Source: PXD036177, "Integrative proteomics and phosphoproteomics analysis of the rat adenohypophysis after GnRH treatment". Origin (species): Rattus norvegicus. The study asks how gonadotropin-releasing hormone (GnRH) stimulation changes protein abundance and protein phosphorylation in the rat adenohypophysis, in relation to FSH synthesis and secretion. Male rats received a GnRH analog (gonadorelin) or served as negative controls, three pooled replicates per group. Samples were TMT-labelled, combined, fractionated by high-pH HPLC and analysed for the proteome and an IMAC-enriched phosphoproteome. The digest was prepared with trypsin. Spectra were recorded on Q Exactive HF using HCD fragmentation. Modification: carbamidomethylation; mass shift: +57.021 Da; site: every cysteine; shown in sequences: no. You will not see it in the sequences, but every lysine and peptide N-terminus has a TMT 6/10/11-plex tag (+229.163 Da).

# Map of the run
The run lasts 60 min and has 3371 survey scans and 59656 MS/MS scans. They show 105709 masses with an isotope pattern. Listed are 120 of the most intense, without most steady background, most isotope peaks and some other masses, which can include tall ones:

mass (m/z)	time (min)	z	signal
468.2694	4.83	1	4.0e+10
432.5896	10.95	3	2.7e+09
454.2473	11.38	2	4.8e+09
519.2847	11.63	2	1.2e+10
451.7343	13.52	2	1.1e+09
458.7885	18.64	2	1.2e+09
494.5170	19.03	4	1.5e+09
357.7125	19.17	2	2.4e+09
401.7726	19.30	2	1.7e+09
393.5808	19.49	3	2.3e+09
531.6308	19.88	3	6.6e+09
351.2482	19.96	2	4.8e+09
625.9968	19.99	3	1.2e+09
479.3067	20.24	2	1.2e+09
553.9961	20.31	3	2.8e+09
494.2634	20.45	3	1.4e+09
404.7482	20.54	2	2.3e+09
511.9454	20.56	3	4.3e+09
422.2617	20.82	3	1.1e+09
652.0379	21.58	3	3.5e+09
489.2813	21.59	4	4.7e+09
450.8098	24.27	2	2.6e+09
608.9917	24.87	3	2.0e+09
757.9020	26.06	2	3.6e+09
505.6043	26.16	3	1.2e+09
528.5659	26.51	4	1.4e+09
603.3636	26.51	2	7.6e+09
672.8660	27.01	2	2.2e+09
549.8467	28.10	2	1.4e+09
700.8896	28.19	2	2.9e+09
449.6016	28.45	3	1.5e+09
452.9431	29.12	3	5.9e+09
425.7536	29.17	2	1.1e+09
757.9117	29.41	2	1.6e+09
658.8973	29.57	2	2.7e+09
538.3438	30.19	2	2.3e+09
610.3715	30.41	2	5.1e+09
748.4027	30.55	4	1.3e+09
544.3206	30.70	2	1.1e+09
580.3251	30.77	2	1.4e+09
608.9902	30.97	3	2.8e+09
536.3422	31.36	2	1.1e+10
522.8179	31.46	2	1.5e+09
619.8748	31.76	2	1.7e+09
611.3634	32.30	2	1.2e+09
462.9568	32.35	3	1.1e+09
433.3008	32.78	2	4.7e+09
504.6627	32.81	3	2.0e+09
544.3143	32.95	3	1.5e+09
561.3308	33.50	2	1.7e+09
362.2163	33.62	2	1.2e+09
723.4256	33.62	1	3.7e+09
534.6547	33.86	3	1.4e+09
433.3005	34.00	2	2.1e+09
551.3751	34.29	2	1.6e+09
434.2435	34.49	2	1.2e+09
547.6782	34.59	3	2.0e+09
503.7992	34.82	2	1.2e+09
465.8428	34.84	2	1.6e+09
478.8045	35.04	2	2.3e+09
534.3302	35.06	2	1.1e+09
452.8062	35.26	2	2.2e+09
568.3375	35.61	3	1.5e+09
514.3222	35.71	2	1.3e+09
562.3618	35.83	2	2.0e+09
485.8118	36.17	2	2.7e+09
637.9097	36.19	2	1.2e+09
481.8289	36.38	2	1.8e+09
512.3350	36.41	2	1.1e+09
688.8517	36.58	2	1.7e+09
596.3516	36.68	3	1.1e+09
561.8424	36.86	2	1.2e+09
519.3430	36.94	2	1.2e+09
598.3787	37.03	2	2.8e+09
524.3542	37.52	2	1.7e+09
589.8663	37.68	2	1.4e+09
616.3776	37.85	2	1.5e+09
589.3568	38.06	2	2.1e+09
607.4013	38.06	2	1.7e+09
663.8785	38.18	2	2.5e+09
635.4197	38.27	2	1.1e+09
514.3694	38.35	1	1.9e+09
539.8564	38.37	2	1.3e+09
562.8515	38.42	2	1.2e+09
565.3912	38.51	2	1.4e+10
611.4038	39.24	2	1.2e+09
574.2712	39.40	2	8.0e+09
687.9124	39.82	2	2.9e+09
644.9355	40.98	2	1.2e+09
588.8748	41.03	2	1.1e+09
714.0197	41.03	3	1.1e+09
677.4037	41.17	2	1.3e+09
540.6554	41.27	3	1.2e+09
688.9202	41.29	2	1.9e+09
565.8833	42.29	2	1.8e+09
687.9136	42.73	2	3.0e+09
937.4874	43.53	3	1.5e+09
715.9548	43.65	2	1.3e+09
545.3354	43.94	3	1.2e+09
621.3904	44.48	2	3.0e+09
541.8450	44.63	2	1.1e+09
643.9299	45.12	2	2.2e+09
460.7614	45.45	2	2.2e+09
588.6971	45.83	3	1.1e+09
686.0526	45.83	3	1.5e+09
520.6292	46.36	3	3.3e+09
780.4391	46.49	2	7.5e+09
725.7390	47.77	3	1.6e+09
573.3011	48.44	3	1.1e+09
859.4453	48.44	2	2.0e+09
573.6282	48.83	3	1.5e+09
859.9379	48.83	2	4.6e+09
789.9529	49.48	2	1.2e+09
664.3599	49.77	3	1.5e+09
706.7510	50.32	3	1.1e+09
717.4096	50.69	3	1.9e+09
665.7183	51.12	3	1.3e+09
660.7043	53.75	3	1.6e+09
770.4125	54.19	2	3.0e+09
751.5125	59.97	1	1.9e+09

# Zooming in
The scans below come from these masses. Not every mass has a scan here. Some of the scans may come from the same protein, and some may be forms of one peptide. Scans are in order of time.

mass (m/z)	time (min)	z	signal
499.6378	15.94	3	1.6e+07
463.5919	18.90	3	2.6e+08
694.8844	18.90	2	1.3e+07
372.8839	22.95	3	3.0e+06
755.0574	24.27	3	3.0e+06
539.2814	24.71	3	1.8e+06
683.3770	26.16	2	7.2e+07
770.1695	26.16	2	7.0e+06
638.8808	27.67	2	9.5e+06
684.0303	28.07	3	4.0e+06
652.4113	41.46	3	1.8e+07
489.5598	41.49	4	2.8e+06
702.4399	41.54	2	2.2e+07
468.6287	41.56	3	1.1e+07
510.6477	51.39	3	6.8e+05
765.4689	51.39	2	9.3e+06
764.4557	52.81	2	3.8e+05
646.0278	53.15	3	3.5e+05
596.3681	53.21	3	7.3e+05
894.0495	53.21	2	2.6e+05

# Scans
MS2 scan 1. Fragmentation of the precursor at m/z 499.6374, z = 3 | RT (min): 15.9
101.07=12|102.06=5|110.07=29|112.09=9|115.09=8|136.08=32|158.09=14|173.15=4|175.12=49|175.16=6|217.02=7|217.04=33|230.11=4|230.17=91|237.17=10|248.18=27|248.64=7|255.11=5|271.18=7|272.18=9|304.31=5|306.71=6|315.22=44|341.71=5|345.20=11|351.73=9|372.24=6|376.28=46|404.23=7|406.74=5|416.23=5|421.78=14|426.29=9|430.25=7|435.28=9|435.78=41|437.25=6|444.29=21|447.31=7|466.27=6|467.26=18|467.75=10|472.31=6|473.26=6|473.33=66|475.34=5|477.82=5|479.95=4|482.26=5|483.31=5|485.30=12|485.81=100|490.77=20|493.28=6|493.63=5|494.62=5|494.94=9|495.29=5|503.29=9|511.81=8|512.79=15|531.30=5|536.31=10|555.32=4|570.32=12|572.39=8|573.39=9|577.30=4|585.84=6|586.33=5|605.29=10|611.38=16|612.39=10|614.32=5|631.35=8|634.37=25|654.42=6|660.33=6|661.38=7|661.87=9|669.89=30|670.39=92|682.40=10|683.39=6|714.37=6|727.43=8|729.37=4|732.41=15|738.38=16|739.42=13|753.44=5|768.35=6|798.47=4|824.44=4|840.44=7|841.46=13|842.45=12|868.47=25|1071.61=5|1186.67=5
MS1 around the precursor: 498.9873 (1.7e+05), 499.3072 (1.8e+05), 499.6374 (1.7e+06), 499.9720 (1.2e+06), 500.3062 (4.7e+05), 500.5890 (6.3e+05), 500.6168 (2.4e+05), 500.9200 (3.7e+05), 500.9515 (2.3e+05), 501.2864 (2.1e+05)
Marked peaks: y1 +K at 376.28, y2 +P at 473.33, y2++ at 237.17, y3++ +R at 315.22, y8 at 1071.61, y8++ at 536.31, y9++ +V at 585.84, b2 +PV at 426.29, b3 +G at 483.31, b4 +Q at 611.38, b5 +A at 682.40, b6 +A at 753.44, b7 +D at 868.47, b8++ +R at 512.79, y3-NH3++ at 306.71, y4-NH3 at 727.43, y5-NH3 at 798.47, a5 at 654.42, p-H2O+++ at 493.63, immonium Q at 101.07, immonium R-NH3 at 112.09, tag ion at 230.17
Call: PVGQAADRPK [very strong, 99%]
Source protein: Reticulon-1 (Rtn1, Q64548)

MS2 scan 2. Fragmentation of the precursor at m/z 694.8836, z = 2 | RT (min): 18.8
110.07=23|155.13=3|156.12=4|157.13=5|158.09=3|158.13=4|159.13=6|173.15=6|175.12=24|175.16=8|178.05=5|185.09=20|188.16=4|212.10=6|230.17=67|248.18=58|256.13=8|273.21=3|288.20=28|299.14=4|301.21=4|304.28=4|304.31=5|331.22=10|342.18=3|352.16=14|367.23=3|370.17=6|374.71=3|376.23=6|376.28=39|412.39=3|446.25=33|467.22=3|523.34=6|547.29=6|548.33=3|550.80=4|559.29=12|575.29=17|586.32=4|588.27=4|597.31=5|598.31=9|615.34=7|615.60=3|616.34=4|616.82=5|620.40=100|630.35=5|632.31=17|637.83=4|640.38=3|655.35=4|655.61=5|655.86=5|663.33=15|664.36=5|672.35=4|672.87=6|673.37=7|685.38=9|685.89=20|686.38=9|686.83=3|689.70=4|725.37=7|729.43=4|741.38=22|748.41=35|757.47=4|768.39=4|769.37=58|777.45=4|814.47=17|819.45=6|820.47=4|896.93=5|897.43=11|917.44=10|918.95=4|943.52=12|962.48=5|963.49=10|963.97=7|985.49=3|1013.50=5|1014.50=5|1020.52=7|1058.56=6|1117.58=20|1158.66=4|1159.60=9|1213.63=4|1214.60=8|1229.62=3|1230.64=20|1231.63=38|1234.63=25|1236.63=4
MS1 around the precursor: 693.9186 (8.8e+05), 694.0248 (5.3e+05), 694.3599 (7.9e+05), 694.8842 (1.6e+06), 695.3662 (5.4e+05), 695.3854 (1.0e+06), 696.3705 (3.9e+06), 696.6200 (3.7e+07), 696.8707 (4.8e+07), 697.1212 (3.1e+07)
Marked peaks: y1 +K at 376.28, y2 +F at 523.34, y3 +P at 620.40, y4 +H at 757.47, y5 +G at 814.47, y6 +E at 943.52, y7 +D at 1058.56, b1 +T at 331.22, b2 +D at 446.25, b3 +E at 575.29, b4 +G at 632.31, b5 +H at 769.37, b7 +PF at 1013.50, a3 at 547.29, a5 at 741.38, a7 at 985.49, p-H2O++ at 685.89, p-NH3++ at 686.38, immonium H at 110.07, tag ion at 230.17, b7 M+1 at 1014.50
Call: TDEGHPFK [very strong, 98%]
Source protein: Reticulon-1 (Rtn1, Q64548)

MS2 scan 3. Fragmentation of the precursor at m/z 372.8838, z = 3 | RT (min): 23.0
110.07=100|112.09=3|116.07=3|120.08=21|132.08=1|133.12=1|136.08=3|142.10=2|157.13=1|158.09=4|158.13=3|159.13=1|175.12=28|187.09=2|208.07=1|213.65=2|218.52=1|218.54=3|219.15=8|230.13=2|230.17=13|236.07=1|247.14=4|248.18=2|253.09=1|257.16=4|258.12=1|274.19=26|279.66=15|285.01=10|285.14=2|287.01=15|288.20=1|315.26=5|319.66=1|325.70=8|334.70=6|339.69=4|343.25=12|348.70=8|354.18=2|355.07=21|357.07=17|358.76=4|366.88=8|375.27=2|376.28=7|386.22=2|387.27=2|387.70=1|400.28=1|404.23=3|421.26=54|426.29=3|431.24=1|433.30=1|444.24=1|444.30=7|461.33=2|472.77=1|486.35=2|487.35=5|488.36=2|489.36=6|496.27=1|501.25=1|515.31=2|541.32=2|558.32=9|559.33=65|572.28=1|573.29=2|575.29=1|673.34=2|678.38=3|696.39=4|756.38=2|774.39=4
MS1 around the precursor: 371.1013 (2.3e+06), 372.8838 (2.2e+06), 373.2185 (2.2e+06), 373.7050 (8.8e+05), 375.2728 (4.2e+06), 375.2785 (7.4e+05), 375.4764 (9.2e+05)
Marked peaks: y1 +R at 175.12, y2 +V at 274.19, y3 +F at 421.26, y4 +H at 558.32, y4++ at 279.66, y5 +D at 673.34, y6 +T at 774.39, y6++ at 387.70, b1 +I at 343.25, b2 +T at 444.30, b3 +D at 559.33, b4 +H at 696.39, b4++ at 348.70, y1-NH3 at 158.09, y2-NH3 at 257.16, y3-NH3 at 404.23, y6-H2O at 756.38, b2-H2O at 426.29, b3-H2O at 541.32, b4-H2O at 678.38, b4-H2O++ at 339.69, a1 at 315.26, p-H2O+++ at 366.88, internal-FV-CO at 219.15, internal-FV at 247.14, internal-DH at 253.09, internal-HF at 285.14, immonium H at 110.07, immonium R-NH3 at 112.09, immonium F at 120.08, tag ion at 230.17
Call: ITDHFVR [very strong, 99%]
Source protein: Poly(ADP-ribose) glycohydrolase (Parg, Q9QYM2)

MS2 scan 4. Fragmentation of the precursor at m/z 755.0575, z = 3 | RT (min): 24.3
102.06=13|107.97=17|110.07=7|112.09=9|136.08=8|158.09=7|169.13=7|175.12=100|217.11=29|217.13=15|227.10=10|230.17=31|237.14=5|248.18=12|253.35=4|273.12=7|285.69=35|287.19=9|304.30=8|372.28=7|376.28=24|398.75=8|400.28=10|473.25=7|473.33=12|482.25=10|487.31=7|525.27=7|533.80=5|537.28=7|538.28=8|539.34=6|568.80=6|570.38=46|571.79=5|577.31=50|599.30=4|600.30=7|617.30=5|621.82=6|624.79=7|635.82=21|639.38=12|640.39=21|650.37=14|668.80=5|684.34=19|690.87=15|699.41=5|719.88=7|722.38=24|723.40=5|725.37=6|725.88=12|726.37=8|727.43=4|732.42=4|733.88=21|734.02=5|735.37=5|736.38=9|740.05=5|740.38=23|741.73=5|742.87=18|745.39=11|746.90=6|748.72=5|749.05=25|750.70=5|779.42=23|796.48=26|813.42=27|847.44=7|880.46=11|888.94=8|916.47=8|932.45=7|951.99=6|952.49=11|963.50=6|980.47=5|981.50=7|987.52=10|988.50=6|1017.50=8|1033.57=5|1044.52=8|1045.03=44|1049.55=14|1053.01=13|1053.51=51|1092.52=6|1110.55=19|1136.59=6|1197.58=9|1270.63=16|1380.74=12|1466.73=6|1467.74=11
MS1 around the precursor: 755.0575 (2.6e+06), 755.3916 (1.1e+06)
Marked peaks: y1 +R at 175.12, y6 at 617.30, y8 +PV at 813.42, y10++ +PR at 533.80, y11++ +S at 577.31, y14++ +TTE at 742.87, y16++ +YE at 888.94, y17++ +S at 932.45, b1 +G at 287.19, b2 +L at 400.28, b3 +S at 487.31, b4 +Y at 650.37, b5 +E at 779.42, b6 +T at 880.46, b7 +T at 981.50, b8 +E at 1110.55, b9 +S at 1197.58, b11++ +PR at 725.88, b15++ at 916.47, b16++ +A at 951.99, b17++ +A at 987.52, b18++ +D at 1045.03, y1-NH3 at 158.09, y2-NH3 at 273.12, y6-H2O at 599.30, y9-NH3 at 952.49, y10-NH3 at 1049.55, y10-NH3++ at 525.27, y11-NH3 at 1136.59, y11-NH3++ at 568.80, y14-H2O at 1466.73, y14-NH3 at 1467.74, y14-H2O++ at 733.88, y18-NH3++ at 980.47, b7-H2O at 963.50, b8-H2O at 1092.52, a2 at 372.28, p-H2O+++ at 749.05, immonium E at 102.06, immonium R-NH3 at 112.09, immonium Y at 136.08, tag ion at 230.17
Call: GLSYETTESPRPVGQAADR [very strong, 99%]
Source protein: Reticulon-1 (Rtn1, Q64548)

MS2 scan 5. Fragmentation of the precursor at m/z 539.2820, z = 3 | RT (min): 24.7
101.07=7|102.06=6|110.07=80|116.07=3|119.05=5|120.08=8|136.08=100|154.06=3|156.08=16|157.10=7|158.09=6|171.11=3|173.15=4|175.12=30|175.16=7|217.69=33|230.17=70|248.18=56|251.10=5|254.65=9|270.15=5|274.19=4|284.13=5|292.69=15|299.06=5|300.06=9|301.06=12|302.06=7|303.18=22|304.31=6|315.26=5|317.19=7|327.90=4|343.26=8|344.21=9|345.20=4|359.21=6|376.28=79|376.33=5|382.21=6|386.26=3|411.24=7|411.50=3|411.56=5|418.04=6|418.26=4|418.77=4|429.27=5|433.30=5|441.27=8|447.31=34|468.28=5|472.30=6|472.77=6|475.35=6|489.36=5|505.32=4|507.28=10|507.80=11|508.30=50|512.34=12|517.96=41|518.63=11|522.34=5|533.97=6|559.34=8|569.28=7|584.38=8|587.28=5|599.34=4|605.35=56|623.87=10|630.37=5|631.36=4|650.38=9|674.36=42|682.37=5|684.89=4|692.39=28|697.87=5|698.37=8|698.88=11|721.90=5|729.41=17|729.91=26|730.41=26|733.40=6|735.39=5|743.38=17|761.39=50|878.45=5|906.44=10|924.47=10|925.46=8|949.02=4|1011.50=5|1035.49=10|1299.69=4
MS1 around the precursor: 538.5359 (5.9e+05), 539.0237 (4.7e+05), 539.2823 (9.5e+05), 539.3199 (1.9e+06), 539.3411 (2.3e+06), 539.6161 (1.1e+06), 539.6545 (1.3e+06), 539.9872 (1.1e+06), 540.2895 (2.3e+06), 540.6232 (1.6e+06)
Marked peaks: y1 +R at 175.12, y2 +V at 274.19, y3 +H at 411.24, y4 +P at 508.30, y4++ at 254.65, y5 +P at 605.35, y5++ at 303.18, y6 +S at 692.39, b1 +L at 343.26, b2 +E at 472.30, b3 +S at 559.34, b4 +D at 674.36, b5 +S at 761.39, b6 +Y at 924.47, b7 +S at 1011.50, y1-NH3 at 158.09, y8-NH3 at 925.46, b5-H2O at 743.38, b6-H2O at 906.44, a1 at 315.26, a5 at 733.40, immonium E at 102.06, immonium H at 110.07, immonium Y at 136.08, tag ion at 230.17
Call: LESDSYSPPHVR [very strong, 99%]
Source protein: Ral GTPase-activating protein subunit beta (Ralgapb, P86410)

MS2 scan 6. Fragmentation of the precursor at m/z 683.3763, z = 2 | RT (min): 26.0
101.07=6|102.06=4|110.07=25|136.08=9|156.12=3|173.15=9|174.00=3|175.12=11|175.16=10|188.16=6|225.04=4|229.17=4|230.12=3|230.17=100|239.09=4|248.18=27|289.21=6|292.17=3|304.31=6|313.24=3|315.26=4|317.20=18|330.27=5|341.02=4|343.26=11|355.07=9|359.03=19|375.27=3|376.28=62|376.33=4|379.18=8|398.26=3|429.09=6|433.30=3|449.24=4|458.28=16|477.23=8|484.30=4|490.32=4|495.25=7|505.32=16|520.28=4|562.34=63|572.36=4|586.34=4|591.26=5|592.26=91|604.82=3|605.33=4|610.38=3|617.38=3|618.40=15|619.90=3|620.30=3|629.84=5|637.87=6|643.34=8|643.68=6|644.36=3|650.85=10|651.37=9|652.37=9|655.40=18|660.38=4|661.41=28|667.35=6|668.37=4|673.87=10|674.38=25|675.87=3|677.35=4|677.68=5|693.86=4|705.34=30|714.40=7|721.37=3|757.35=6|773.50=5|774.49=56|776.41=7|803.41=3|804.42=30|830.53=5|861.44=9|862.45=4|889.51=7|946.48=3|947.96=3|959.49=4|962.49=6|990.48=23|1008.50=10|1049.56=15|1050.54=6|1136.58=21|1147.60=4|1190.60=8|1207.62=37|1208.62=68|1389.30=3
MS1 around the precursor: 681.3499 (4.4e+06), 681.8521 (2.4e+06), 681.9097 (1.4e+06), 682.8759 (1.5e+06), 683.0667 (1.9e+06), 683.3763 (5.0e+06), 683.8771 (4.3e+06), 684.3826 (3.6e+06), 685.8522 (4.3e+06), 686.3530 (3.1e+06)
Marked peaks: y1 +K at 376.28, y2 +E at 505.32, y3 +G at 562.34, y4 +V at 661.41, y5 +L at 774.49, y6 +D at 889.51, y7 +C at 1049.56, b1 +S at 317.20, b2 +C at 477.23, b3 +D at 592.26, b4 +L at 705.34, b5 +V at 804.42, b6 +G at 861.44, b7 +E at 990.48, a1 at 289.21, a2 at 449.24, a4 at 677.35, p-H2O++ at 674.38, immonium E at 102.06, tag ion at 230.17
Call: SCDLVGEK [very strong, 99%]
Source protein: Cation-dependent mannose-6-phosphate receptor (M6pr, Q6AY20)

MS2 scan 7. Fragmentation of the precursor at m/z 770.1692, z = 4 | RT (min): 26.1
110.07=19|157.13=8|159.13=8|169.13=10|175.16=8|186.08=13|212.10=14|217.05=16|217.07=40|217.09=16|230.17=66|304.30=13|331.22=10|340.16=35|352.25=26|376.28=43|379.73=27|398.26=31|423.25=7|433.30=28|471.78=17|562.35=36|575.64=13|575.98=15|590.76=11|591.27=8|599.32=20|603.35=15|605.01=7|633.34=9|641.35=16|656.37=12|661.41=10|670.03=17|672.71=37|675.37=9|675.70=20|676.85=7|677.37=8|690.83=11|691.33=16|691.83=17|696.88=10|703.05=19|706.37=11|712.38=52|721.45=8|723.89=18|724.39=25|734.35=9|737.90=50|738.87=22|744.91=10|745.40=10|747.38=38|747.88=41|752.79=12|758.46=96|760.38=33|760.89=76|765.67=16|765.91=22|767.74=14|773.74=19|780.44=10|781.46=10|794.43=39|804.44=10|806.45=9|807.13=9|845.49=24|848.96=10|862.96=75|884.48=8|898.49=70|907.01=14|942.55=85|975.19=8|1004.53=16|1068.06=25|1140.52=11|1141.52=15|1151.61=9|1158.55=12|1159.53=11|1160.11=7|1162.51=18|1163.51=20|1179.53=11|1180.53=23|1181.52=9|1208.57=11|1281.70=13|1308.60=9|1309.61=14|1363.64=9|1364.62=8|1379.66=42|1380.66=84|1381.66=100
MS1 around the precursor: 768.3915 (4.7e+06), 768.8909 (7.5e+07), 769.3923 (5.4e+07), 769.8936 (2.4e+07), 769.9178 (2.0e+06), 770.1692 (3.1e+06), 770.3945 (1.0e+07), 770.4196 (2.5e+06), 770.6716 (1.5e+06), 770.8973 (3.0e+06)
Marked peaks: y1 +K at 376.28, y2 +G at 433.30, y3 +E at 562.35, y4 +V at 661.41, y5 +P at 758.46, y5++ at 379.73, y6 +S at 845.49, y6++ at 423.25, y7 +P at 942.55, y7++ at 471.78, y10 +PNQ at 1281.70, y10++ at 641.35, y12++ +HA at 745.40, y19+++ at 806.45, b5 at 747.38, b7++ +TK at 603.35, b10++ +PEG at 744.91, b11++ +V at 794.43, b12++ +H at 862.96, b12+++ at 575.64, b13++ +A at 898.49, b13+++ at 599.32, b16++ +PNQ at 1068.06, b16+++ at 712.38, b18++ +PS at 1160.11, b18+++ at 773.74, b18-NH3++ at 1151.61, p-NH3++++ at 765.67, internal-PNQ at 340.16, immonium H at 110.07, tag ion at 230.17, b12+++ M+1 at 575.98, p-NH3++++ M+1 at 765.91
Call: DSEVSTKPEGVHAPNQPSPVEGK picked at isotope +1 [very strong, 99%]
Source protein: Reticulon-1 (Rtn1, Q64548)

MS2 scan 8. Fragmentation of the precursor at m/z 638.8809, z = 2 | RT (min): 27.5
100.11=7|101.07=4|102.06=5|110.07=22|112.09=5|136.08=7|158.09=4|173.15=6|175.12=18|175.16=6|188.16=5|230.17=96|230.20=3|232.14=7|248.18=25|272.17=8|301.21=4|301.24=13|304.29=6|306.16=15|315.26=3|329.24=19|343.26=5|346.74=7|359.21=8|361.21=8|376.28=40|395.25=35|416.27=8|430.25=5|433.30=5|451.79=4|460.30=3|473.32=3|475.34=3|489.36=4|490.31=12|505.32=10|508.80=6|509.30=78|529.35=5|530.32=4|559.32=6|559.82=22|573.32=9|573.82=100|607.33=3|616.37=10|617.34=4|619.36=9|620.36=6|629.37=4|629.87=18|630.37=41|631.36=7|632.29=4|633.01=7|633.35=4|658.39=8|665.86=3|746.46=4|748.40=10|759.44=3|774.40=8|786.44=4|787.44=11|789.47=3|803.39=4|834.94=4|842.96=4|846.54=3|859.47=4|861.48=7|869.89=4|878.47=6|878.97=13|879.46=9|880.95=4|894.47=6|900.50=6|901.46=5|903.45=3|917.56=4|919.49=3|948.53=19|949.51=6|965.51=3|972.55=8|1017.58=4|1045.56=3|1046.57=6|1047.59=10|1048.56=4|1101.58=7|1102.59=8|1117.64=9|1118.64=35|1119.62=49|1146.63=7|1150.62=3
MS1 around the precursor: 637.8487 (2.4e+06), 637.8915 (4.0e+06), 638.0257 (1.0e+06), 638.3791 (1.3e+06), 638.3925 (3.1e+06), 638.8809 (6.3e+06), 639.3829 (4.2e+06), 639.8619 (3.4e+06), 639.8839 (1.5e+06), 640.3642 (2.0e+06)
Marked peaks: y1 +K at 376.28, y2 +G at 433.30, y3 +G at 490.31, y4 +E at 619.36, y5 +E at 748.40, y6 +L at 861.48, y7 +S at 948.53, b1 +V at 329.24, b2 +S at 416.27, b3 +L at 529.35, b4 +E at 658.39, b5 +E at 787.44, a1 at 301.24, p-H2O++ at 629.87, p-NH3++ at 630.37, immonium E at 102.06, tag ion at 230.17
Call: VSLEEGGK [very strong, 99%]
Source protein: Protein Aster-A (Gramd1a, Q3KR56)

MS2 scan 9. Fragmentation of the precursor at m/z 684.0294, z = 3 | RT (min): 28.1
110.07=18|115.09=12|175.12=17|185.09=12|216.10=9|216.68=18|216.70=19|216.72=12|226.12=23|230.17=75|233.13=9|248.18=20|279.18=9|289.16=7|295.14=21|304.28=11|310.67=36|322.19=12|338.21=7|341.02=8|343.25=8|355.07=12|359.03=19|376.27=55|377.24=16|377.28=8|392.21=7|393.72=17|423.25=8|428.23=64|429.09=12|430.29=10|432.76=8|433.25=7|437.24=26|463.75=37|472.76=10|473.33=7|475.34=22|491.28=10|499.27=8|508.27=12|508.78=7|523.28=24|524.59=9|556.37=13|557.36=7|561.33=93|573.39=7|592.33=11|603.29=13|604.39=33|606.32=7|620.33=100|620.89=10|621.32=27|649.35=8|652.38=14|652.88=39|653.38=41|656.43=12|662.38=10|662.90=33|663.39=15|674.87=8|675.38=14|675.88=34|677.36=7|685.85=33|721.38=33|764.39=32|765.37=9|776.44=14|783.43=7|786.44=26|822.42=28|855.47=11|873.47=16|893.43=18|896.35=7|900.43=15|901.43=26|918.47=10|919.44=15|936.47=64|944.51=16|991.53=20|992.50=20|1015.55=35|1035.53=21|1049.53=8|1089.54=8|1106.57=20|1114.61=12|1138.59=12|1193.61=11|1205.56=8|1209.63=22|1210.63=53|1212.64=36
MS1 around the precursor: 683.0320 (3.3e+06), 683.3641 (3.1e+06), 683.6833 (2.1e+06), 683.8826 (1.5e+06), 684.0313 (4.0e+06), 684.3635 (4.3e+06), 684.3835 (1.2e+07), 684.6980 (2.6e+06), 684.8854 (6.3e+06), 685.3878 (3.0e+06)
Marked peaks: y1 +R at 175.12, y2 +N at 289.16, y4 +PH at 523.28, y5 +P at 620.33, y5++ at 310.67, y6 +T at 721.38, y7 +T at 822.42, y8 +N at 936.47, y9 +V at 1035.53, y10 +A at 1106.57, b1 +L at 343.25, b2 +S at 430.29, b3 +M at 561.33, b5 +PQ at 786.44, b6 +S at 873.47, b7 +A at 944.51, b8 +A at 1015.55, b9 +V at 1114.61, y5-NH3 at 603.29, y8-H2O at 918.47, y8-NH3 at 919.44, y10-NH3 at 1089.54, b6-H2O at 855.47, b10-H2O at 1210.63, immonium H at 110.07, tag ion at 230.17
Call: LSMPQSAAVNTTPPHNR [very strong, 99%]
Source protein: Ral GTPase-activating protein subunit beta (Ralgapb, P86410)
Probable second peptide in the scan: FNTGDEVK/2 at m/z 684.38, with y1 at 376.27, y2 at 475.34, b2 at 491.28, b3 at 592.33, y3 at 604.39, b4 at 649.35, y5 at 776.44, y7 at 991.53

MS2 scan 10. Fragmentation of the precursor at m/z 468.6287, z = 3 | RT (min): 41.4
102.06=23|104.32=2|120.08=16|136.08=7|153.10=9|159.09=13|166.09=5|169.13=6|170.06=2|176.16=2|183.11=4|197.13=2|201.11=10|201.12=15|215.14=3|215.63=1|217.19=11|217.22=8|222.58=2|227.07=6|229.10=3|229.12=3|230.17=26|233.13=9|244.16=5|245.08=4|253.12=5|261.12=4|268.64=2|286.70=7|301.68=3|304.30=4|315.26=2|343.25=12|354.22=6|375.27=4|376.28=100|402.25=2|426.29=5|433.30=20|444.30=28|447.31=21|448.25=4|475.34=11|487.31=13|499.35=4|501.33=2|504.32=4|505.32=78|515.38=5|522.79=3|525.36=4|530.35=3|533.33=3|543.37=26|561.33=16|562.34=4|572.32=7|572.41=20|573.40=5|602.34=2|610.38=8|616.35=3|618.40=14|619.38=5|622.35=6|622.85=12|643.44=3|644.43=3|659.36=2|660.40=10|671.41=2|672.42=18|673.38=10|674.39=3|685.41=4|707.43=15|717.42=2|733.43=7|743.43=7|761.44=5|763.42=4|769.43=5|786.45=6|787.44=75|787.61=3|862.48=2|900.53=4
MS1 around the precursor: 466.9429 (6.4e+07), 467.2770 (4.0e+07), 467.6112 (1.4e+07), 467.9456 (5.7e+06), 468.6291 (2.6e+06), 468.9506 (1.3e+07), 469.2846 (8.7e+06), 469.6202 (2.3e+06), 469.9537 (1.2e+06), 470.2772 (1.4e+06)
Marked peaks: y1 +K at 376.28, y2 +V at 475.34, y3++ +P at 286.70, y4 +A at 643.44, b2 +MS at 448.25, b3 +L at 561.33, b4 +V at 660.40, b5 +T at 761.44, b5-H2O at 743.43, a3 at 533.33, tag ion at 230.17
Call: MSLVTAPVK [very strong, 99%]
Source protein: Reticulon-1 (Rtn1, Q64548)
Probable second peptide in the scan: LTVEDLEK/3 at m/z 468.95, with b2 at 444.30, y2 at 505.32, b3 at 543.37, y3 at 618.40, b4 at 672.42, y4 at 733.43, b5 at 787.44, b6 at 900.53

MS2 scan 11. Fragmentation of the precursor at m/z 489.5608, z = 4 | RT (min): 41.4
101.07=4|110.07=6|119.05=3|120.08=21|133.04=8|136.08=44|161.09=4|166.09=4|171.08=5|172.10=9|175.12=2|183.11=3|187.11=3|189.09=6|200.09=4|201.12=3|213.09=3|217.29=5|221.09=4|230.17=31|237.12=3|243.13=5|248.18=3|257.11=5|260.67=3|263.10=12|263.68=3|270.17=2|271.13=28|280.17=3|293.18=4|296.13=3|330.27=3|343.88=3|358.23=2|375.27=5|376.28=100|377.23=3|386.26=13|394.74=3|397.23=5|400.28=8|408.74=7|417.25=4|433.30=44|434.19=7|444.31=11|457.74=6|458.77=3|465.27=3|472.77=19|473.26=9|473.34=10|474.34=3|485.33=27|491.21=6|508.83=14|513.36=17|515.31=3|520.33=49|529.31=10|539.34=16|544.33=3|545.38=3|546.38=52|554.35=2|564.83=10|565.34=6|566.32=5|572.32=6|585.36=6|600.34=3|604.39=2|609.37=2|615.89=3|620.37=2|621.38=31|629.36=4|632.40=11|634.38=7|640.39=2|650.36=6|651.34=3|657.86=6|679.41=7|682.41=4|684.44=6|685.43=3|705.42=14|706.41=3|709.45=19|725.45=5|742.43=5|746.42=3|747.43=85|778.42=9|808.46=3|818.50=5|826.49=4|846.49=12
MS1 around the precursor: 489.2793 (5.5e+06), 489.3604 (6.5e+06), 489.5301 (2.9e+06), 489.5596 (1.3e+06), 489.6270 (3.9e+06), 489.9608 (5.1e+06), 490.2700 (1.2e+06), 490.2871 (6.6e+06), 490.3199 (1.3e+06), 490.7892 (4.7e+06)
Marked peaks: y1 +K at 376.28, y4++ +GKP at 444.31, y5++ +E at 508.83, y7++ +TL at 615.89, b2 +GL at 400.28, b3 +I at 513.36, b5 +PD at 725.45, b6 +T at 826.49, tag ion at 230.17
Call: GLIPDTLEGKPK [very strong, 99%]
Source protein: Serine racemase (Srr, Q76EQ0)
Probable second peptide in the scan: GVVFDVTSGK/3 at m/z 489.63, with b2 at 386.26, y2 at 433.30, b3 at 485.33, y3 at 520.33, y4 at 621.38, b4 at 632.40, b5 at 747.43, b6 at 846.49

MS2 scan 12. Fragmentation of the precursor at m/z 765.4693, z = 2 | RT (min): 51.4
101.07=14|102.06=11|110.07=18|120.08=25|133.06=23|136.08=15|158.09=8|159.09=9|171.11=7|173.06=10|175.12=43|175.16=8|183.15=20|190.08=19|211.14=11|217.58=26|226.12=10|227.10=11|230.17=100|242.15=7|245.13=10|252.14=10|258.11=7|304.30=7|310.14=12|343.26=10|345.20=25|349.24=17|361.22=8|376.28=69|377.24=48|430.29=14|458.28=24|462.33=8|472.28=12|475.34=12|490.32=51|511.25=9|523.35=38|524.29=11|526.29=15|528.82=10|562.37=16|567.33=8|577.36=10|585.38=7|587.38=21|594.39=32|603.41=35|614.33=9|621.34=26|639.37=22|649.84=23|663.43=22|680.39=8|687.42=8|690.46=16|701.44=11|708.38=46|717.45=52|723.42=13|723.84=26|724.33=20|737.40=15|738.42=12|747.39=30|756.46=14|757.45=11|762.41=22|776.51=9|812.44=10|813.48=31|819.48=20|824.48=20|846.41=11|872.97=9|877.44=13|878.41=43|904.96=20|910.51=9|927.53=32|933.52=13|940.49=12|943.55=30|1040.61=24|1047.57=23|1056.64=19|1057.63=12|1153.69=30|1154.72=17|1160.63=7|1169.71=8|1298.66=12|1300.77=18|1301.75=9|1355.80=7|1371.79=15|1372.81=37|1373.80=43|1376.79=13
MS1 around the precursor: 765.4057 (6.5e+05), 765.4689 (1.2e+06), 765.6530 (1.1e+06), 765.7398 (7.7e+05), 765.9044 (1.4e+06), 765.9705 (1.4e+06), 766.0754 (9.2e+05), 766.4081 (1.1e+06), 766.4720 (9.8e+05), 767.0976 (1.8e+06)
Marked peaks: y1 +R at 175.12, y3 +VS at 361.22, y5 +LI at 587.38, y7 +PE at 813.48, y8 +N at 927.53, y9 +I at 1040.61, y10 +L at 1153.69, y10++ at 577.36, b1 +F at 377.24, b2 +L at 490.32, b3 +I at 603.41, b4 +N at 717.45, b6 +PE at 943.55, b7 +L at 1056.64, b8 +I at 1169.71, b10 +VS at 1355.80, y1-NH3 at 158.09, y2-NH3 at 245.13, y8-NH3 at 910.51, a1 at 349.24, a2 at 462.33, p-H2O++ at 756.46, internal-PELIVS at 639.37, immonium E at 102.06, immonium F at 120.08, tag ion at 230.17
Call: FLINPELIVSR [very strong, 99%]
Source protein: Poly(ADP-ribose) glycohydrolase (Parg, Q9QYM2)

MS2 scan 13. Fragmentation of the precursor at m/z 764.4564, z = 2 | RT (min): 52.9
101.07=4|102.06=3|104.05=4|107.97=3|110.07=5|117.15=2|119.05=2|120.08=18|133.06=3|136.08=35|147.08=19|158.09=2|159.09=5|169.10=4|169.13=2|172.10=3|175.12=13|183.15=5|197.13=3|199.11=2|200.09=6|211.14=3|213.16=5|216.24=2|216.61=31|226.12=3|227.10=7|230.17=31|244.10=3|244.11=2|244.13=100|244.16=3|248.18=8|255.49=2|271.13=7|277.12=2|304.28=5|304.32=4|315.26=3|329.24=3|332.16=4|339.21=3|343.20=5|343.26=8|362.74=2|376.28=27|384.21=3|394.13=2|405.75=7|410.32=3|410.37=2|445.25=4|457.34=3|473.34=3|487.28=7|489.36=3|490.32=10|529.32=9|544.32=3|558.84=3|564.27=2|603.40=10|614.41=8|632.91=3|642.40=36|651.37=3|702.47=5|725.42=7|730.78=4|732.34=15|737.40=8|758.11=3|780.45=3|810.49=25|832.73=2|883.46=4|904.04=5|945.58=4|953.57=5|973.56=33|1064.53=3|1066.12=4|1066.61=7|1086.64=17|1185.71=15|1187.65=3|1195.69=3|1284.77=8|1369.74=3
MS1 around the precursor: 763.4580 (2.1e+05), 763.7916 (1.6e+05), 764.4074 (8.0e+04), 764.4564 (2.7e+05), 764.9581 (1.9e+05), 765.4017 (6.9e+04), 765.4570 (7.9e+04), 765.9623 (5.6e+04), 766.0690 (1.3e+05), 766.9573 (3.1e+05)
Marked peaks: y1 +Q at 147.08, y2 +P at 244.13, y3 +V at 343.20, b1 +L at 343.26, b3 +EG at 529.32, b4 +I at 642.40, b6 +PA at 810.49, b7 +Y at 973.56, b8 +I at 1086.64, b9 +V at 1185.71, b10 +V at 1284.77, y2-H2O at 226.12, y2-NH3 at 227.10, a1 at 315.26, a4 at 614.41, internal-PA at 169.10, internal-VP-CO at 169.13, internal-IP-CO at 183.15, internal-VP at 197.13, internal-IP at 211.14, internal-IV at 213.16, internal-PAY at 332.16, internal-IPAY at 445.25, internal-PAYIV at 544.32, immonium Q at 101.07, immonium E at 102.06, immonium Y at 136.08, tag ion at 230.17
Call: LEGIPAYIVVPQ [very strong, 99%]
Source protein: Serine racemase (Srr, Q76EQ0)

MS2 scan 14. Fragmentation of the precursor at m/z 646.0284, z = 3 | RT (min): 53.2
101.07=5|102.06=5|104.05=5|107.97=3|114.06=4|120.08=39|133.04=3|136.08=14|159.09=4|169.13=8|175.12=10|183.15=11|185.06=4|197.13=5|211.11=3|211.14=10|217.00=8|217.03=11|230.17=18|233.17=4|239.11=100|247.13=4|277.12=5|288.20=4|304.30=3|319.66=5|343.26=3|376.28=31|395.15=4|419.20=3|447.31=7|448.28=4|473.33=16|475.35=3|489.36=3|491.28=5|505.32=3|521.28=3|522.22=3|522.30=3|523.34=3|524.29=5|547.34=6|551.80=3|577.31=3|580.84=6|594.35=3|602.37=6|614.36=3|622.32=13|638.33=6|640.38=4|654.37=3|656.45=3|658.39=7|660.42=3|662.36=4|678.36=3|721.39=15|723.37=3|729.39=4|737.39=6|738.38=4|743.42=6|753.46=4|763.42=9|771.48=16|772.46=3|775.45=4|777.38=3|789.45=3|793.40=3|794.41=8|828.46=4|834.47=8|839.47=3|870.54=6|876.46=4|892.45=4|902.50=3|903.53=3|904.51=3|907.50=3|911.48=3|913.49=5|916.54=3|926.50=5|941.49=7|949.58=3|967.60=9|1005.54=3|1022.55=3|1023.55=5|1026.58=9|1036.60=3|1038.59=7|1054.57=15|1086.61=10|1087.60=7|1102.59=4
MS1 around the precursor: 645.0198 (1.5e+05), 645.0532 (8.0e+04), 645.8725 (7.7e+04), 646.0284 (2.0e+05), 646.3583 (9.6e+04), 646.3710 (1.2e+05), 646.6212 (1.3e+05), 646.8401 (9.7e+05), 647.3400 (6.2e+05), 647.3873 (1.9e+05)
Marked peaks: y1 +R at 175.12, y6 at 678.36, y7 +D at 793.40, y8 +V at 892.45, y9 +L at 1005.54, y10 +P at 1102.59, y10++ at 551.80, b2 +FN at 491.28, b3 +M at 622.32, b4 +V at 721.39, b5 +I at 834.47, y6-CH4SO at 614.36, y7-CH4SO at 729.39, y8-CH4SO at 828.46, y10-CH4SO at 1038.59, b7-H2O at 1026.58, immonium M at 104.05, immonium F at 120.08, tag ion at 230.17
Call: FNMVIPLVDGM[Oxidation]IVSR [very strong, 99%]
Source protein: Ral GTPase-activating protein subunit beta (Ralgapb, P86410)

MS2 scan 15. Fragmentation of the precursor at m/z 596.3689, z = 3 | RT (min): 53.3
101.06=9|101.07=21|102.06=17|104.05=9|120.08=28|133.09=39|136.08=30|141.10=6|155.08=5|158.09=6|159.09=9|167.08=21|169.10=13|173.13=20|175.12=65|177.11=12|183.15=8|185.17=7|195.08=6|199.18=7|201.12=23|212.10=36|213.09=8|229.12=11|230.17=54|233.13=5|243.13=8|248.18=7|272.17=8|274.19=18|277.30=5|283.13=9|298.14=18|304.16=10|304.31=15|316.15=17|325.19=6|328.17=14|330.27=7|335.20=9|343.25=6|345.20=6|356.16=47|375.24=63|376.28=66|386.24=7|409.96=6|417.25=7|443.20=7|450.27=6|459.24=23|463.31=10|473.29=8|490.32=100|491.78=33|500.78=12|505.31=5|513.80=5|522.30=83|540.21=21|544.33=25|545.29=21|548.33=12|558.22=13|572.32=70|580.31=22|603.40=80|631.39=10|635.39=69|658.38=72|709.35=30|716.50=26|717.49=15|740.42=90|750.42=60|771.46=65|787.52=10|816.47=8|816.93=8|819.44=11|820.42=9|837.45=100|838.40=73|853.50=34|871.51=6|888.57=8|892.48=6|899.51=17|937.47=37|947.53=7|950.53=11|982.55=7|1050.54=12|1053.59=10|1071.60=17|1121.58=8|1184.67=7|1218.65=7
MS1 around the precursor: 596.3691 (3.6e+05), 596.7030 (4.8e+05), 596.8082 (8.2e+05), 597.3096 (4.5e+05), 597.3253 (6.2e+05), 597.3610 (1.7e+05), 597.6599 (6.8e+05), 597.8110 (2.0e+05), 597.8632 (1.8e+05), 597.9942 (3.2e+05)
Marked peaks: y1 +K at 376.28, y2 +N at 490.32, y3 +L at 603.40, y4 +L at 716.50, y5 +A at 787.52, y6 +T at 888.57, b2 +WE at 545.29, b3 +L at 658.38, b4 +I at 771.46, b5 +Q at 899.51, b7 +TA at 1071.60, b8 +L at 1184.67, y2-NH3 at 473.29, b6-H2O at 982.55, b7-H2O at 1053.59, immonium Q at 101.07, immonium E at 102.06, immonium W at 159.09, tag ion at 230.17
Call: WELIQTALLNK [very strong, 99%]
Source protein: Poly(ADP-ribose) glycohydrolase (Parg, Q9QYM2)
Probable second peptide in the scan: DNIPALVEEYLER/3 at m/z 597.32, with y1 at 175.12, y2 at 304.16, y3 at 417.25, b2 at 459.24, b3 at 572.32, y4 at 580.31, y5 at 709.35, b5 at 740.42, b6 at 853.50, y7 at 937.47, y8 at 1050.54, y9 at 1121.58

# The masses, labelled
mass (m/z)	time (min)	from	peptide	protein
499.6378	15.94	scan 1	PVGQAADRPK	Rtn1
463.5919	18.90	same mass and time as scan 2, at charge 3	TDEGHPFK	Rtn1
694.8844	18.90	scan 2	TDEGHPFK	Rtn1
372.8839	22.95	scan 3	ITDHFVR	Parg
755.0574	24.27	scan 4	GLSYETTESPRPVGQAADR	Rtn1
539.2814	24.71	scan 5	LESDSYSPPHVR	Ralgapb
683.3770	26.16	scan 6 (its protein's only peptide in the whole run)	SCDLVGEK	M6pr (rests on one peptide)
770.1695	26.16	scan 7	DSEVSTKPEGVHAPNQPSPVEGK picked at isotope +1	Rtn1
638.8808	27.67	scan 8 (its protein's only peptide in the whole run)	VSLEEGGK	Gramd1a (rests on one peptide)
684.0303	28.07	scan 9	LSMPQSAAVNTTPPHNR	Ralgapb
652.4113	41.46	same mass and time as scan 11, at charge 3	GLIPDTLEGKPK	Srr
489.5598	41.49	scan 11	GLIPDTLEGKPK	Srr
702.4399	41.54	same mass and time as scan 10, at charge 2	MSLVTAPVK	Rtn1
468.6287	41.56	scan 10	MSLVTAPVK	Rtn1
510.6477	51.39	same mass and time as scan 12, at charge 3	FLINPELIVSR	Parg
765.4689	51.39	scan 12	FLINPELIVSR	Parg
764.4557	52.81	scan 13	LEGIPAYIVVPQ	Srr
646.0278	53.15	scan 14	FNMVIPLVDGM[Oxidation]IVSR	Ralgapb
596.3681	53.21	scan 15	WELIQTALLNK	Parg
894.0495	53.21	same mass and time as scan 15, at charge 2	WELIQTALLNK	Parg

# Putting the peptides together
- Scans 1, 2, 4, 7 and 10: 5 peptides of Reticulon-1 (Rtn1, Q64548). These scans cover residues 224-246, 272-280, 363-383 and 652-659 of its 777 residues.
- Scans 3, 12 and 15: 3 peptides of Poly(ADP-ribose) glycohydrolase (Parg, Q9QYM2). These scans cover residues 406-412, 532-542 and 755-765 of its 972 residues.
- Scans 5, 9 and 14: 3 peptides of Ral GTPase-activating protein subunit beta (Ralgapb, P86410). These scans cover residues 368-384, 1403-1417 and 1437-1448 of its 1484 residues.
- Scans 11 and 13: 2 peptides of Serine racemase (Srr, Q76EQ0). These scans cover residues 66-77 and 97-108 of its 333 residues.